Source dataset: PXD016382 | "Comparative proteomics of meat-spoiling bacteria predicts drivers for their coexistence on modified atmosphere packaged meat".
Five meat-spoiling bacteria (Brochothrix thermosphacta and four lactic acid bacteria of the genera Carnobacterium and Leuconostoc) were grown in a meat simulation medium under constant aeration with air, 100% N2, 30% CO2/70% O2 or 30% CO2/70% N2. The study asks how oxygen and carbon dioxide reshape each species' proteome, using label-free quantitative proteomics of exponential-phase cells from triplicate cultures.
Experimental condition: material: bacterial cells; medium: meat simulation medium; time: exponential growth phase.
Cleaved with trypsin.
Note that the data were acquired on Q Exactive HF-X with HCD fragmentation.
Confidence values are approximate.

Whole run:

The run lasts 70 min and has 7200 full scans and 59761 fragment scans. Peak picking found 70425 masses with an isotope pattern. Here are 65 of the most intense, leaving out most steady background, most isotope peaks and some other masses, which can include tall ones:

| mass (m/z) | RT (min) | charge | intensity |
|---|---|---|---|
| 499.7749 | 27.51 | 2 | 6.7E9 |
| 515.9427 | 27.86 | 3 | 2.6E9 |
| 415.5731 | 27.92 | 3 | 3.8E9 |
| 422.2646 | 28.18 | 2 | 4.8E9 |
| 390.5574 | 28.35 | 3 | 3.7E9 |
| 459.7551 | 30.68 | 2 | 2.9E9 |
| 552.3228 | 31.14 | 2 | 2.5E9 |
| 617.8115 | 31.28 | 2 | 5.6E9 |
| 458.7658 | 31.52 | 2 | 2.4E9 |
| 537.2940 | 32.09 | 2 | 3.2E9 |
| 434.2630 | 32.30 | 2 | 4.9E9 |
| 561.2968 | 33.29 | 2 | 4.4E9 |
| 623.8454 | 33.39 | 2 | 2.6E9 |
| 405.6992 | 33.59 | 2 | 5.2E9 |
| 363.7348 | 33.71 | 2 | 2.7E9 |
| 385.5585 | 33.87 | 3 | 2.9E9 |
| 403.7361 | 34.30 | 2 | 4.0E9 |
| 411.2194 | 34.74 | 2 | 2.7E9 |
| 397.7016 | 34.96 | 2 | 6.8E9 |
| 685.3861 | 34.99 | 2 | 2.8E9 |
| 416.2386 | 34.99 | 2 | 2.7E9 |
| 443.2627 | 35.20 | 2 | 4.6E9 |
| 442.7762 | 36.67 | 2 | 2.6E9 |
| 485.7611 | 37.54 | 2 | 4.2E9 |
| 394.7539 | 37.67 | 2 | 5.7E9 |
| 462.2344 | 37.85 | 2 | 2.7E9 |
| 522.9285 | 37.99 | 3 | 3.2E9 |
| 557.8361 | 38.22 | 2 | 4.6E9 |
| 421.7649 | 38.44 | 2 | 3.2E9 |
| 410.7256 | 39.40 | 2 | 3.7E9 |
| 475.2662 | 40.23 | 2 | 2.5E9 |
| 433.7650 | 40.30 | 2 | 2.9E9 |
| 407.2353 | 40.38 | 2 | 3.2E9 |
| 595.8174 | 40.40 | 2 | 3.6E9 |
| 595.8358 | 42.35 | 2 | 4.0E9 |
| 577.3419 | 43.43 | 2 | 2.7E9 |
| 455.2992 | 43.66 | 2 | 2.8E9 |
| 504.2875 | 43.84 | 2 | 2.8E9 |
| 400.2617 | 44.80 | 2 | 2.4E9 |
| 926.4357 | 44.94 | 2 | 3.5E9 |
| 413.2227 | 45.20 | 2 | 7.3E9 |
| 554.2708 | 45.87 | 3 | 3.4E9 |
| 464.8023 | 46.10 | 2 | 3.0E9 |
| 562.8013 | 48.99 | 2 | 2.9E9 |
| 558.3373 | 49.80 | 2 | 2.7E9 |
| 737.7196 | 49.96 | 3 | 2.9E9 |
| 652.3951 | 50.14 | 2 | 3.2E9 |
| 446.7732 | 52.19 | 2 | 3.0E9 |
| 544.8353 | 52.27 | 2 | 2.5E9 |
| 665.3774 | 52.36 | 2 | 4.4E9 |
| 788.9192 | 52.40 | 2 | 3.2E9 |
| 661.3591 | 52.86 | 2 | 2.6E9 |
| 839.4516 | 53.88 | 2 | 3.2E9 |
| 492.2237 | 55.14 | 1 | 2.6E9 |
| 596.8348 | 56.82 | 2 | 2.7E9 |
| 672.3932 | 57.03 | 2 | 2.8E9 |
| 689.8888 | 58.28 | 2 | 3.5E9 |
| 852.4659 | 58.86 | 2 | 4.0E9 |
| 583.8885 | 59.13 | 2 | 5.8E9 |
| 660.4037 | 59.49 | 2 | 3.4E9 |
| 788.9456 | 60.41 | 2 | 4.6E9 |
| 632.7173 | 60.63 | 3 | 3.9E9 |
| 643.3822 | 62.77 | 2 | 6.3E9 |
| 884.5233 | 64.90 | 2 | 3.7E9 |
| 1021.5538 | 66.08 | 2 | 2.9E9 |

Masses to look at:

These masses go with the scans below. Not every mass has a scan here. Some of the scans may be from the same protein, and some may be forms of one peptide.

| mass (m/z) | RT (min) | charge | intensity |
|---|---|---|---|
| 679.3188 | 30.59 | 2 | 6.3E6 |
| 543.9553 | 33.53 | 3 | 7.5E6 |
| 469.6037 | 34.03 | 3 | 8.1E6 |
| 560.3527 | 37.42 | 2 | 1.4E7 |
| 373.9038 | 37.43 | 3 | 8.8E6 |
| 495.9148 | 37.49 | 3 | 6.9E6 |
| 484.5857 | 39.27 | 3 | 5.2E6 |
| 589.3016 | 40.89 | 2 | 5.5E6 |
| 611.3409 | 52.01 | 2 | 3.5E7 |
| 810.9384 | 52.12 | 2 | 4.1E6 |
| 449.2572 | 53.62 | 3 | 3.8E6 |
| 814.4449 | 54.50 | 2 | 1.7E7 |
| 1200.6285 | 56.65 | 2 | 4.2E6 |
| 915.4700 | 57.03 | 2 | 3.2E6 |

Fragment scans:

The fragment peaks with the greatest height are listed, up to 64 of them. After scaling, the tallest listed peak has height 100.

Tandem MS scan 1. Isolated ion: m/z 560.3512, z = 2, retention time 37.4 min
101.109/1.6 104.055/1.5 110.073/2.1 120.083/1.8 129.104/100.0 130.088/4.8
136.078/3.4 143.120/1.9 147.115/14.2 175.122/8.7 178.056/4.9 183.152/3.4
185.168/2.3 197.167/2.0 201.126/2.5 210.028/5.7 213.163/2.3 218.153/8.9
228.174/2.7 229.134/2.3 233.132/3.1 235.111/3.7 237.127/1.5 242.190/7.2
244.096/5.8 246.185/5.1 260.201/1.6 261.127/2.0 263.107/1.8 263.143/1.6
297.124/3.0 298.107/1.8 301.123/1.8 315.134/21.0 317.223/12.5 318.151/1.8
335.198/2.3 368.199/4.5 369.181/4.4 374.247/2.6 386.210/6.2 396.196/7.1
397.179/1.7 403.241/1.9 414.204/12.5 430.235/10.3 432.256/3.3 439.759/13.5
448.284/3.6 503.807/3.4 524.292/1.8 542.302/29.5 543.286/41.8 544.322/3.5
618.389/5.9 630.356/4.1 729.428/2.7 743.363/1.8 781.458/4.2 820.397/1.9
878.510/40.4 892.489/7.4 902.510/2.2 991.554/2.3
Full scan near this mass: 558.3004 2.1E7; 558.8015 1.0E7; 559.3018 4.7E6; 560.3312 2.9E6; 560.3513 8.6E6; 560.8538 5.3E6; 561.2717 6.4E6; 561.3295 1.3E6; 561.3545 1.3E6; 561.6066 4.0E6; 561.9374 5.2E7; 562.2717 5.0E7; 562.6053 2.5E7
Annotated peaks: 147.115 is y(1) +K, 335.198 is y(3) +ST, 448.284 is y(4) +I, 618.389 is y(6) +GI, 781.458 is y(7) +Y, 878.510 is y(8) +P, 439.759 is y(8)++, 503.807 is y(9)++ +K, 242.190 is b(2) +IK, 129.104 is y(1)-H2O, 130.088 is y(1)-NH3, 542.302 is b(5)-NH3, 318.151 is internal PYG, 544.322 is internal PYGII, 101.109 is imm(K), 136.078 is imm(Y)
Rank 1: IKPYGIISTK
Chance of being right: 99%

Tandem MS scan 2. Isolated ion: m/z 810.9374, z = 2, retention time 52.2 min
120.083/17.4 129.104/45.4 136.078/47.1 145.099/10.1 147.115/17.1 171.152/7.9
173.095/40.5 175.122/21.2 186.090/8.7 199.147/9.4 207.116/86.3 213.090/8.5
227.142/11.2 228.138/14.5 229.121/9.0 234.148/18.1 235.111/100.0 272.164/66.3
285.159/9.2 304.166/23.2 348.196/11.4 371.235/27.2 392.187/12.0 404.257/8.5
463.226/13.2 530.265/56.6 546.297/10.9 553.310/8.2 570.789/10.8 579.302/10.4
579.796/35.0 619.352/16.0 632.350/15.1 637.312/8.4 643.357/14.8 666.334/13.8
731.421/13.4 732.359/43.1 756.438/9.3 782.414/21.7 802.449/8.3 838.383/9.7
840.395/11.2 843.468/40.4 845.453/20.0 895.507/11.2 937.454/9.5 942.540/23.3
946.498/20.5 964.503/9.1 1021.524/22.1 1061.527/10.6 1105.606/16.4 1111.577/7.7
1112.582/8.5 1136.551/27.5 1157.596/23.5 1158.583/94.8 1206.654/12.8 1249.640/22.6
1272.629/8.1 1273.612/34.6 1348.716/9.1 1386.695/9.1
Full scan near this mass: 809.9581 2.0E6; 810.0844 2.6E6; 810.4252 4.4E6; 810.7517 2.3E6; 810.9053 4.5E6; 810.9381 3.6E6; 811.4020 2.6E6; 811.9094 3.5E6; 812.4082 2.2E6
Annotated peaks: 147.115 is y(1) +K, 553.310 is y(5), 964.503 is y(8) +PWQ, 1021.524 is y(9) +G, 1136.551 is y(10) +D, 1249.640 is y(11) +I, 1348.716 is y(12) +V, 173.095 is b(2) +TA, 272.164 is b(3) +V, 371.235 is b(4) +V, 129.104 is y(1)-H2O, 946.498 is y(8)-H2O, 145.099 is a(2), 136.078 is imm(Y)
Rank 1: TAVVIDGPWQAATYK with an M+1 precursor
Chance of being right: 99%
Another precursor seems to contribute: LNGETYVSLIPEER (2+, m/z 810.42): 175.122 is y(1), 228.138 is b(2), 285.159 is b(3), 304.166 is y(2), 530.265 is y(4), 756.438 is y(6), 843.468 is y(7), 942.540 is y(8), 1105.606 is y(9), 1206.654 is y(10)

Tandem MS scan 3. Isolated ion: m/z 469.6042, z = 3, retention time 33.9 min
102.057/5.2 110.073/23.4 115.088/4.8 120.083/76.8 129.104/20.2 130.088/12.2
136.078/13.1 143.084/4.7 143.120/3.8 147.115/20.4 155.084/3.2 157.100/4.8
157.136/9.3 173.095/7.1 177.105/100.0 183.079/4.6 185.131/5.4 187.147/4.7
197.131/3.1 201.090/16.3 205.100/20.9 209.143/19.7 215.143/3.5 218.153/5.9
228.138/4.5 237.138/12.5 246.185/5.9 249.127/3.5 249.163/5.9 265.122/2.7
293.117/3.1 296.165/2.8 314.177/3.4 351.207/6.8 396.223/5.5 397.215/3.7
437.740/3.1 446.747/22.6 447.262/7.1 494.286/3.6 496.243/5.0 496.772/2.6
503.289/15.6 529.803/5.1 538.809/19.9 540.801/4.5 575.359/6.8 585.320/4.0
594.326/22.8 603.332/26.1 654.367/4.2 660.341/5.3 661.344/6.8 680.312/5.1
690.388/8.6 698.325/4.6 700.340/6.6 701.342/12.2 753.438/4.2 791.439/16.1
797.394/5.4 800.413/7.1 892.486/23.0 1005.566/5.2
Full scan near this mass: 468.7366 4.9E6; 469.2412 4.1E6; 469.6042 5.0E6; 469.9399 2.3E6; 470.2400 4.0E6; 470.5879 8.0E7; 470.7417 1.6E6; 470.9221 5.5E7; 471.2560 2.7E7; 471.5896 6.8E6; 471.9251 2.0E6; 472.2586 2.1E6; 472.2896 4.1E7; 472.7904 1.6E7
Annotated peaks: 147.115 is y(1) +K, 246.185 is y(2) +V, 753.438 is y(7), 540.801 is y(10)++ +AQQ, 157.100 is b(2) +VG, 654.367 is b(7), 130.088 is y(1)-NH3, 496.772 is y(9)-NH3++, 129.104 is a(2), 102.057 is imm(E), 110.073 is imm(H)
Rank 1: VGGLAQQGHLAEVK
Chance of being right: 90%
Another precursor seems to contribute: GFEALTTDKTQAK (3+, m/z 470.59): 205.100 is b(2), 218.153 is y(2), 447.262 is y(4), 575.359 is y(5), 690.388 is y(6), 791.439 is y(7), 892.486 is y(8), 1005.566 is y(9)

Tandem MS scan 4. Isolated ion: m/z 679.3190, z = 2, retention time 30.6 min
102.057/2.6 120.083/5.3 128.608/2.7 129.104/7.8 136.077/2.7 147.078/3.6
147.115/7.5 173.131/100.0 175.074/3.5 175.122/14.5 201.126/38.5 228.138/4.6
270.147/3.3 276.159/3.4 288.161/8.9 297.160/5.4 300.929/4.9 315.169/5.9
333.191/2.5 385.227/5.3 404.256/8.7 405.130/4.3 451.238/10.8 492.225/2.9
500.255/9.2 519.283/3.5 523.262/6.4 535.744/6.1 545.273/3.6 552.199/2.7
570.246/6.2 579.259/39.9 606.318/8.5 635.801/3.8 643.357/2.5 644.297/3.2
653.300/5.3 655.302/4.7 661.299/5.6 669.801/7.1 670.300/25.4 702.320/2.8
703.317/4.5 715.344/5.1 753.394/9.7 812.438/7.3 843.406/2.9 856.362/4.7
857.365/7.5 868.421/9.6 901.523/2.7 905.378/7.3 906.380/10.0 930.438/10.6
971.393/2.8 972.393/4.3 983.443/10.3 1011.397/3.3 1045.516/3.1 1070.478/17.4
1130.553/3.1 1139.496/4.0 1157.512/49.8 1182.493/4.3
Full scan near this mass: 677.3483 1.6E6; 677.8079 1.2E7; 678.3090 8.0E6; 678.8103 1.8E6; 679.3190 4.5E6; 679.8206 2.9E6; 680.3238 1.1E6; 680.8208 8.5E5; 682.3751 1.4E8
Annotated peaks: 147.115 is y(1) +K, 276.159 is y(2) +E, 404.256 is y(3) +K, 519.283 is y(4) +D, 606.318 is y(5) +S, 753.394 is y(6) +F, 868.421 is y(7) +D, 983.443 is y(8) +D, 492.225 is y(8)++, 1070.478 is y(9) +S, 535.744 is y(9)++, 1157.512 is y(10) +S, 579.259 is y(10)++, 635.801 is y(11)++ +L, 201.126 is b(2) +SL, 288.161 is b(3) +S, 129.104 is y(1)-H2O, 1139.496 is y(10)-H2O, 570.246 is y(10)-H2O++, 270.147 is b(3)-H2O, 173.131 is a(2), 147.078 is internal SS-CO, 175.074 is internal SS, 405.130 is internal SSDD, 102.057 is imm(E), 120.083 is imm(F)
Rank 1: SLSSDDFSDKEK
Chance of being right: 99%

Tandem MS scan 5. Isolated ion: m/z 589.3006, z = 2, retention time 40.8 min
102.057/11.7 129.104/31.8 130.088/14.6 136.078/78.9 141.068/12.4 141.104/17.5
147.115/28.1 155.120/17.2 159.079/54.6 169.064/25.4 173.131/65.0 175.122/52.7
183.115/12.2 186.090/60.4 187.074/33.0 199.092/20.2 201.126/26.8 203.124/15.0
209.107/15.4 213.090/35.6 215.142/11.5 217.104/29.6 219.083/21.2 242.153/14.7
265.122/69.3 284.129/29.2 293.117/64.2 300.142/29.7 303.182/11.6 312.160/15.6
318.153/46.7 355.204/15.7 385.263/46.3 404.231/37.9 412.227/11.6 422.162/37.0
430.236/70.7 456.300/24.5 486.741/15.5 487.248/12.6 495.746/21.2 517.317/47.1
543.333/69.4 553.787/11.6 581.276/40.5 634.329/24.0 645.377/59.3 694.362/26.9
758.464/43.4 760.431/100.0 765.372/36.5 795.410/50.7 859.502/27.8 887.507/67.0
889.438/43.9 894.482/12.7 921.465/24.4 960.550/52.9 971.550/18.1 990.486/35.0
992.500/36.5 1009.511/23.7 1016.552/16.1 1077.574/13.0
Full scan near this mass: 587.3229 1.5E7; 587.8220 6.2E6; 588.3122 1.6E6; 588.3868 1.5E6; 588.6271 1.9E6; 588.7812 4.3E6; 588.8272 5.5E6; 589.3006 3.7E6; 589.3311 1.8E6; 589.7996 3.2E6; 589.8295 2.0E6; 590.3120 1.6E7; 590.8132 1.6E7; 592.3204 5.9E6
Annotated peaks: 175.122 is y(1) +R, 581.276 is y(5), 694.362 is y(6) +L, 795.410 is y(7) +T, 894.482 is y(8) +V, 1009.511 is y(9) +D, 553.787 is y(10)++ +P, 284.129 is b(3) +APD, 141.104 is a(2), 136.078 is imm(Y)
Rank 1: APDVTLGAYDR
Chance of being right: 90%

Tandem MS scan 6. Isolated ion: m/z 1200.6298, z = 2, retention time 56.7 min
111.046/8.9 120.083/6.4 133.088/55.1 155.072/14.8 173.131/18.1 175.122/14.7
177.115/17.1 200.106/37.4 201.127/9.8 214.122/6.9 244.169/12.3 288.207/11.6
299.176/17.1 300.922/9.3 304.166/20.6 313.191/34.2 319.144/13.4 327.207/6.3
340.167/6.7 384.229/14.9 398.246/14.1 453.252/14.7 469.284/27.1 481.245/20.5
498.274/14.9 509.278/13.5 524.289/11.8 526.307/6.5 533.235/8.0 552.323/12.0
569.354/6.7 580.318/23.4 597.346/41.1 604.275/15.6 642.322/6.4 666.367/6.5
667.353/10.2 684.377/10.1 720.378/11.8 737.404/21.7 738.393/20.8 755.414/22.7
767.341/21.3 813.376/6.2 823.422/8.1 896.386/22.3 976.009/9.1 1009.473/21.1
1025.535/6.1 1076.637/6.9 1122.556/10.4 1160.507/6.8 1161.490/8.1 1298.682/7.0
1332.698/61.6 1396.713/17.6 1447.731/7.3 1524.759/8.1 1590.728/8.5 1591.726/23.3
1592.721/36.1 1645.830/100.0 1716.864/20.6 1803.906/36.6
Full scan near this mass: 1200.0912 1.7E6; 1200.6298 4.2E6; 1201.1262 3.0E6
Annotated peaks: 175.122 is y(1) +R, 304.166 is y(2) +E, 533.235 is y(4) +ND, 604.275 is y(5) +A, 767.341 is y(6) +Y, 896.386 is y(7) +E, 1009.473 is y(8) +L, 1122.556 is y(9) +L, 1332.698 is y(11) +PL, 1447.731 is y(12) +D, 1645.830 is y(14) +PT, 823.422 is y(14)++, 1716.864 is y(15) +A, 1803.906 is y(16) +S, 200.106 is b(2) +AQ, 313.191 is b(3) +L, 384.229 is b(4) +A, 498.274 is b(5) +N, 597.346 is b(6) +V, 684.377 is b(7) +S, 755.414 is b(8) +A, 481.245 is b(5)-NH3, 580.318 is b(6)-NH3, 666.367 is b(7)-H2O, 667.353 is b(7)-NH3, 737.404 is b(8)-H2O, 738.393 is b(8)-NH3, 214.122 is internal NV, 299.176 is internal LAN, 398.246 is internal LANV
Rank 1: AQLANVSAPTDPLLLEYANDER
Chance of being right: 99%

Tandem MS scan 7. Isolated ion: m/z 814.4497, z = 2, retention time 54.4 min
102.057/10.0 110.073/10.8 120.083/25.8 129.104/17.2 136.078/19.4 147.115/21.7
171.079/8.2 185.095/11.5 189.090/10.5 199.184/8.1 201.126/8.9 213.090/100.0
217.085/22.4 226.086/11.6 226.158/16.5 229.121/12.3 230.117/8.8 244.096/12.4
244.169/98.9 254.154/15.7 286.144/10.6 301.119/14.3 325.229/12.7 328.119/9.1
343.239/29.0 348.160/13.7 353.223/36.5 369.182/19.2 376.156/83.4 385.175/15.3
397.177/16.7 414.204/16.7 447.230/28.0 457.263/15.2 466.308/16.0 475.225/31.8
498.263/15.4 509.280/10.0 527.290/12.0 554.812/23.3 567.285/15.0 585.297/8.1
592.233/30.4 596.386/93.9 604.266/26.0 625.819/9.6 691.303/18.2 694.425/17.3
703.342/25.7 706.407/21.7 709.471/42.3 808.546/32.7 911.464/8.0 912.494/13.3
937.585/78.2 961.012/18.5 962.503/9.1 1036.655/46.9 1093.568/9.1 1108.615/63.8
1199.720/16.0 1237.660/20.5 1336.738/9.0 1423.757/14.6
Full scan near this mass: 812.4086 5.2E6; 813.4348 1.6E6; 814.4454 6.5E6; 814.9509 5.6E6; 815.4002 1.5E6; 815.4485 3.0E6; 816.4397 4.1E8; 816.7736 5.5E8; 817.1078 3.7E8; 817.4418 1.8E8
Annotated peaks: 147.115 is y(1) +K, 244.169 is y(2) +P, 343.239 is y(3) +V, 596.386 is y(6) +PGV, 709.471 is y(7) +L, 808.546 is y(8) +V, 937.585 is y(9) +E, 1036.655 is y(10) +V, 1199.720 is y(11) +Y, 706.407 is y(13)++ +PD, 217.085 is b(2) +TD, 592.233 is b(5) +PDY, 691.303 is b(6) +V, 129.104 is y(1)-H2O, 226.158 is y(2)-H2O, 325.229 is y(3)-H2O, 189.090 is a(2), 286.144 is a(3), 254.154 is internal PGV, 328.119 is internal DPD, 353.223 is internal PGVV, 376.156 is internal PDY, 475.225 is internal PDYV, 604.266 is internal PDYVE, 703.342 is internal PDYVEV, 102.057 is imm(E), 136.078 is imm(Y)
Rank 1: TDPDYVEVLPGVVPK
Chance of being right: 90%

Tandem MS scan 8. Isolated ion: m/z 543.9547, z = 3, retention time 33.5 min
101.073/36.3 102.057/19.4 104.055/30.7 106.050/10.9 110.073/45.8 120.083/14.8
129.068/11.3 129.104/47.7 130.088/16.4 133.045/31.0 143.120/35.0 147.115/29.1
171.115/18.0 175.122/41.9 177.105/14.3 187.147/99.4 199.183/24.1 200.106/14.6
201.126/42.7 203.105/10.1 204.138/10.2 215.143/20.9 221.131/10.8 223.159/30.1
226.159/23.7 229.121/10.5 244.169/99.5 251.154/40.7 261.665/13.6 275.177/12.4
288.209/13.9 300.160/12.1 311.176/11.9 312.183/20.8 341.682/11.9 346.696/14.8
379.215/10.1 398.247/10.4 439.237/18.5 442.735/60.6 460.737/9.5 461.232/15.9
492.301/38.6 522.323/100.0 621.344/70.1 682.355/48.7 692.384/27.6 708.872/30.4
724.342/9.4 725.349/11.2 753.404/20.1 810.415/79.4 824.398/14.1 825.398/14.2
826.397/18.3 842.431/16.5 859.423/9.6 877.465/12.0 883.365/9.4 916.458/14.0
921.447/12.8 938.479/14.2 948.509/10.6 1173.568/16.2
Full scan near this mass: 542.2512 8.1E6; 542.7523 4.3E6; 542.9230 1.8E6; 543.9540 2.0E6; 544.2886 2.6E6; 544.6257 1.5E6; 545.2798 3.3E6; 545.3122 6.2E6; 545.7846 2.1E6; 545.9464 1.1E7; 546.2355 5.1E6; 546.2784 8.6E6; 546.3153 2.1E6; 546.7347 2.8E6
Annotated peaks: 175.122 is y(1) +R, 312.183 is y(2) +H, 522.323 is y(4) +PI, 261.665 is y(4)++, 682.355 is y(5) +C(+57.02), 341.682 is y(5)++, 810.415 is y(7) +GA, 938.479 is y(8) +Q, 251.154 is b(2) +HL, 379.215 is b(4) +AG, 492.301 is b(5) +L, 621.344 is b(6) +E, 311.176 is b(6)++, 692.384 is b(7) +A, 346.696 is b(7)++, 877.465 is b(9) +QG, 439.237 is b(9)++, 948.509 is b(10) +A, 921.447 is y(8)-NH3, 461.232 is y(8)-NH3++, 223.159 is a(2), 300.160 is internal GLE, 101.073 is imm(Q), 102.057 is imm(E), 110.073 is imm(H), 133.045 is imm(C(cam))
Rank 1: HLAGLEAQGAC(+57.02)PIHR
Chance of being right: 99%

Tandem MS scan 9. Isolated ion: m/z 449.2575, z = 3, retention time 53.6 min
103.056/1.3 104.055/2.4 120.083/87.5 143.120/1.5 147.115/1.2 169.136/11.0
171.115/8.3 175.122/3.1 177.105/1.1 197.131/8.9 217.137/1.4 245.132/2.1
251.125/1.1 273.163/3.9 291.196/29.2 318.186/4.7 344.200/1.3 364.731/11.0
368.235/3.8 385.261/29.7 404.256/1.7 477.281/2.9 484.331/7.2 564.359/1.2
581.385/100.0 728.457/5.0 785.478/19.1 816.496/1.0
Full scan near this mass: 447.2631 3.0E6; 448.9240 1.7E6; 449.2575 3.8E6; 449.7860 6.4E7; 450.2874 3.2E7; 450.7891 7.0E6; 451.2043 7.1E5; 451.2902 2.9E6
Annotated peaks: 147.115 is y(1) +K, 404.256 is y(4) +SGL, 816.496 is y(8), 477.281 is y(9)++ +H, 251.125 is a(2), 104.055 is imm(M), 120.083 is imm(F)
Rank 1: MFLHADLISGLK with an M+1 precursor
Chance of being right: 60%
Runners-up: none of these (prob. 40%)

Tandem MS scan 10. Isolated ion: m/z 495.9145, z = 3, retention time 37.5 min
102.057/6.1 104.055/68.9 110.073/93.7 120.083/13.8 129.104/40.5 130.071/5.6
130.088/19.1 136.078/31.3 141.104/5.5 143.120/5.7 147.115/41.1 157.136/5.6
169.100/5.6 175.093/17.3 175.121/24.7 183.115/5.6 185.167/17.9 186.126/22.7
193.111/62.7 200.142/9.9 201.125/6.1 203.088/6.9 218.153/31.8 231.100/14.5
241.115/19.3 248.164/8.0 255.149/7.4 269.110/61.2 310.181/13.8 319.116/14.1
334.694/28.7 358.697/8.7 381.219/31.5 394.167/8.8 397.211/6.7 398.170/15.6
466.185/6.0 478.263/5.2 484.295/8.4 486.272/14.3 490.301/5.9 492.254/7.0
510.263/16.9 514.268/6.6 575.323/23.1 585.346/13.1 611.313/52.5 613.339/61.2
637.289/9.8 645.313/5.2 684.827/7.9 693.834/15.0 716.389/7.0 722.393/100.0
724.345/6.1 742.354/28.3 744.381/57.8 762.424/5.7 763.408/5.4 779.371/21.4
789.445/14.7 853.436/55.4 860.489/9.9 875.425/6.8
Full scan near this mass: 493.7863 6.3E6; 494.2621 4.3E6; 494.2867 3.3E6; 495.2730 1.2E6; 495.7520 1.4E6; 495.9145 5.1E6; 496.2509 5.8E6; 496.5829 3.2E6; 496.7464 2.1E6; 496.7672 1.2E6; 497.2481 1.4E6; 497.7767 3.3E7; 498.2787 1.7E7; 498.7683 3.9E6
Annotated peaks: 147.115 is y(1) +K, 218.153 is y(2) +A, 381.219 is y(3) +Y, 510.263 is y(4) +E, 611.313 is y(5) +T, 742.354 is y(6) +M, 637.289 is y(10)++, 693.834 is y(11)++ +I, 484.295 is b(4), 613.339 is b(5) +E, 744.381 is b(6) +M, 875.425 is b(7) +M, 129.104 is y(1)-H2O, 130.088 is y(1)-NH3, 200.142 is y(2)-H2O, 201.125 is y(2)-NH3, 492.254 is y(4)-H2O, 724.345 is y(6)-H2O, 684.827 is y(11)-H2O++, 185.167 is a(2), 585.346 is a(5), 716.389 is a(6), 394.167 is internal TEY, 514.268 is internal IRDE, 102.057 is imm(E), 104.055 is imm(M), 136.078 is imm(Y)
Rank 1: VIRDEMMTEYAK
Chance of being right: 99%

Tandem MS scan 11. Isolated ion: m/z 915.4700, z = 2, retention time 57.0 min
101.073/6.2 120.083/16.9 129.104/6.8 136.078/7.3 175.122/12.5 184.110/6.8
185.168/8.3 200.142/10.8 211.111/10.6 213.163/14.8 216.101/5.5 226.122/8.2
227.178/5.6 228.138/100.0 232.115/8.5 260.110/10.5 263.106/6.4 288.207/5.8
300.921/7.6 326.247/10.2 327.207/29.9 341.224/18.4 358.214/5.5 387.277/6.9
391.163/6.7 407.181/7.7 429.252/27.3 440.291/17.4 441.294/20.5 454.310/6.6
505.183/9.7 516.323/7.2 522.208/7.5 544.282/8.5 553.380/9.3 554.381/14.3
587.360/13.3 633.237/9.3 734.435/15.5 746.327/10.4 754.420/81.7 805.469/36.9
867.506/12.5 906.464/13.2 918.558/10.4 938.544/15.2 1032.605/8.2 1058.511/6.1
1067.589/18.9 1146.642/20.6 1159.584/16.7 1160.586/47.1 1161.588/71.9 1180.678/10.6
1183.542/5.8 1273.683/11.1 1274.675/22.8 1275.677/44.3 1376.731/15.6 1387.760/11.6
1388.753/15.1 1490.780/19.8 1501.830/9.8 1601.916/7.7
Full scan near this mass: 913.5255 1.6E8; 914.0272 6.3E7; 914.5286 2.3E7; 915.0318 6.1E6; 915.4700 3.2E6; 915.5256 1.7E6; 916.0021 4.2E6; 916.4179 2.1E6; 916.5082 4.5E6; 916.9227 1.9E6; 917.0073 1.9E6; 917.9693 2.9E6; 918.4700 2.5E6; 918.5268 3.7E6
Annotated peaks: 429.252 is y(5), 544.282 is y(6) +D, 754.420 is y(8) +PL, 867.506 is y(9) +I, 938.544 is y(10) +A, 1067.589 is y(11) +E, 1180.678 is y(12) +L, 260.110 is b(2) +QM, 407.181 is b(3) +F, 522.208 is b(4) +D, 129.104 is y(1)-H2O, 505.183 is b(4)-NH3, 633.237 is b(5)-NH3, 746.327 is b(6)-NH3, 1058.511 is b(9)-H2O, 101.073 is a(1), 232.115 is a(2), 906.464 is precursor-H2O++, 226.122 is internal GPA, 120.083 is imm(F)
Rank 1: QMFDQLEAIPLDGPAGK
Chance of being right: 99%
Another precursor seems to contribute: ININTENNIAFAEVLR (2+, m/z 916.00): 175.122 is y(1), 228.138 is b(2), 288.207 is y(2), 341.224 is b(3), 387.277 is y(3), 516.323 is y(4), 587.360 is y(5), 734.435 is y(6), 805.469 is y(7), 918.558 is y(8), 1032.605 is y(9), 1146.642 is y(10), 1376.731 is y(12), 1490.780 is y(13)

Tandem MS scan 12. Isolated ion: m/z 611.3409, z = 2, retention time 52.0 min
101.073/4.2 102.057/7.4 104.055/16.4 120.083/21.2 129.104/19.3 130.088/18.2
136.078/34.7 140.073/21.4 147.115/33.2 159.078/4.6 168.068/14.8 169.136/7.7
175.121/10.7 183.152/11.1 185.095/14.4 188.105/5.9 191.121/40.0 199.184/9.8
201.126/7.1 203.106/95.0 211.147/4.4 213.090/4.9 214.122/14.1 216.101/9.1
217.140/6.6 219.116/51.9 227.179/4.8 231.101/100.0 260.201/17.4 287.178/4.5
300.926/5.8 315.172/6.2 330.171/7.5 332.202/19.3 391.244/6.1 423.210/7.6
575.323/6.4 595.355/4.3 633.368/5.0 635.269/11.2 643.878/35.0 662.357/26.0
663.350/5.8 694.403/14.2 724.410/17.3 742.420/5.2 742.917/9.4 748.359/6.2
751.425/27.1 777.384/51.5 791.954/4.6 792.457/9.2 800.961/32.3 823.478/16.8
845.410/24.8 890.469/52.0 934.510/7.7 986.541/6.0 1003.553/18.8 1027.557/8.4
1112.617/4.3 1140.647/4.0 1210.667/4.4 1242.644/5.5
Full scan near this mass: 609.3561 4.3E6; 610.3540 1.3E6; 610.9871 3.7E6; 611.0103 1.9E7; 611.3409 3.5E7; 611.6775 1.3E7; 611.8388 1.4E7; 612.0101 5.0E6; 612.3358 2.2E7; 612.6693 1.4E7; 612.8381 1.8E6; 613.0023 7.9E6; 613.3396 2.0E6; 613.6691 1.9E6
Annotated peaks: 175.121 is y(1) +R, 575.323 is y(5), 662.357 is y(6) +S, 777.384 is y(7) +D, 890.469 is y(8) +L, 1003.553 is y(9) +I, 219.116 is b(2) +AF, 332.202 is b(3) +I, 191.121 is a(2), 102.057 is imm(E), 120.083 is imm(F)
Rank 1: AFILDSSALER
Chance of being right: 90%
Another precursor seems to contribute: RPDLLEVYPLTDEDR (3+, m/z 610.99): 635.269 is y(5), 724.410 is b(6), 748.359 is y(6), 823.478 is b(7), 845.410 is y(7), 986.541 is b(8)

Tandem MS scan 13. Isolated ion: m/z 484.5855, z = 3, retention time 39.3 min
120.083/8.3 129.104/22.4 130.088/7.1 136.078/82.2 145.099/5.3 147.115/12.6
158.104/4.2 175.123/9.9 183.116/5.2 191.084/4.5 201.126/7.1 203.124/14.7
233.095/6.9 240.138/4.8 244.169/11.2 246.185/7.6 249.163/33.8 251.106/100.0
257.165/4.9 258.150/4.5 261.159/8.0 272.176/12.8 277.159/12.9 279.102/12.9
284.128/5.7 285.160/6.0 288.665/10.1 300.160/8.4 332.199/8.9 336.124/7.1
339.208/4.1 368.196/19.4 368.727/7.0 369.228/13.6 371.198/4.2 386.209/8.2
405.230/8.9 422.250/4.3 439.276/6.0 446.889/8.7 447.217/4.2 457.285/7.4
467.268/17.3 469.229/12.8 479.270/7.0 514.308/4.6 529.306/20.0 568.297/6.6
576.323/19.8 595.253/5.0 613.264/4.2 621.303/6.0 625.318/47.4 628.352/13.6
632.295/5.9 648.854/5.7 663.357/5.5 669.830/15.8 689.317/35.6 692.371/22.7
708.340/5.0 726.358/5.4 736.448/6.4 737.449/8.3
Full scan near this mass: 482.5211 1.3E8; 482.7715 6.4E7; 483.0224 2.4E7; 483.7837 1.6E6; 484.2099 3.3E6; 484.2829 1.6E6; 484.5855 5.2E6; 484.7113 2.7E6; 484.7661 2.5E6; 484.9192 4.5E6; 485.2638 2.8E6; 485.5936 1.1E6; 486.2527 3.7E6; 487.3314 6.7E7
Annotated peaks: 147.115 is y(1) +K, 261.159 is y(3) +GG, 332.199 is y(4) +A, 479.270 is y(5) +F, 240.138 is y(5)++, 576.323 is y(6) +P, 288.665 is y(6)++, 663.357 is y(7) +S, 621.303 is y(12)++, 669.830 is y(13)++ +P, 446.889 is y(13)+++, 129.104 is y(1)-H2O, 130.088 is y(1)-NH3, 120.083 is imm(F), 136.078 is imm(Y)
Rank 1: LPGDKDYSPFAGGK
Chance of being right: 99%

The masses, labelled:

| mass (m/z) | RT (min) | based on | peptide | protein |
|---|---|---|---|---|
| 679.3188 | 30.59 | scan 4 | SLSSDDFSDKEK | mdxE |
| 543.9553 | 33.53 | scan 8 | HLAGLEAQGAC(+57.02)PIHR | rnhB |
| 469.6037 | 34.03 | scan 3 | VGGLAQQGHLAEVK | mdxE |
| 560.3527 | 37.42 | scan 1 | IKPYGIISTK | glpP |
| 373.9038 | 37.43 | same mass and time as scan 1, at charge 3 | IKPYGIISTK | glpP |
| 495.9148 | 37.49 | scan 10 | VIRDEMMTEYAK | rnhB |
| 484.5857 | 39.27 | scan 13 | LPGDKDYSPFAGGK | mdxE |
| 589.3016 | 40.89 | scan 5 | APDVTLGAYDR | mdxE |
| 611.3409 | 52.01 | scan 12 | AFILDSSALER | glpP |
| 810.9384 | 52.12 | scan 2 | TAVVIDGPWQAATYK with an M+1 precursor | mdxE |
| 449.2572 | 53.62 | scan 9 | MFLHADLISGLK with an M+1 precursor (uncertain) | glpP, if the peptide is right |
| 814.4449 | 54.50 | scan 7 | TDPDYVEVLPGVVPK | glpP |
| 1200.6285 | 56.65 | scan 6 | AQLANVSAPTDPLLLEYANDER | rnhB |
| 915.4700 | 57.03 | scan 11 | QMFDQLEAIPLDGPAGK | mdxE |

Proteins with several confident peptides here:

- Scans 1, 7 and 12: 3 peptides of Glycerol uptake operon antiterminator regulatory protein (glpP, A0A2X0QNC3). These scans cover residues 76-85, 103-113 and 121-135 of its 185 residues. Scan 9 may belong here too.
- Scans 2, 3, 4, 5, 11 and 13: 6 peptides of Maltodextrin-binding protein (mdxE, A0A2X0RZ96). These scans cover residues 72-125, 260-274 and 288-301 of its 418 residues.
- Scans 6, 8 and 10: 3 peptides of Ribonuclease HII (rnhB, A0A1D2LY78). These scans cover residues 12-33, 204-215 and 233-247 of its 257 residues.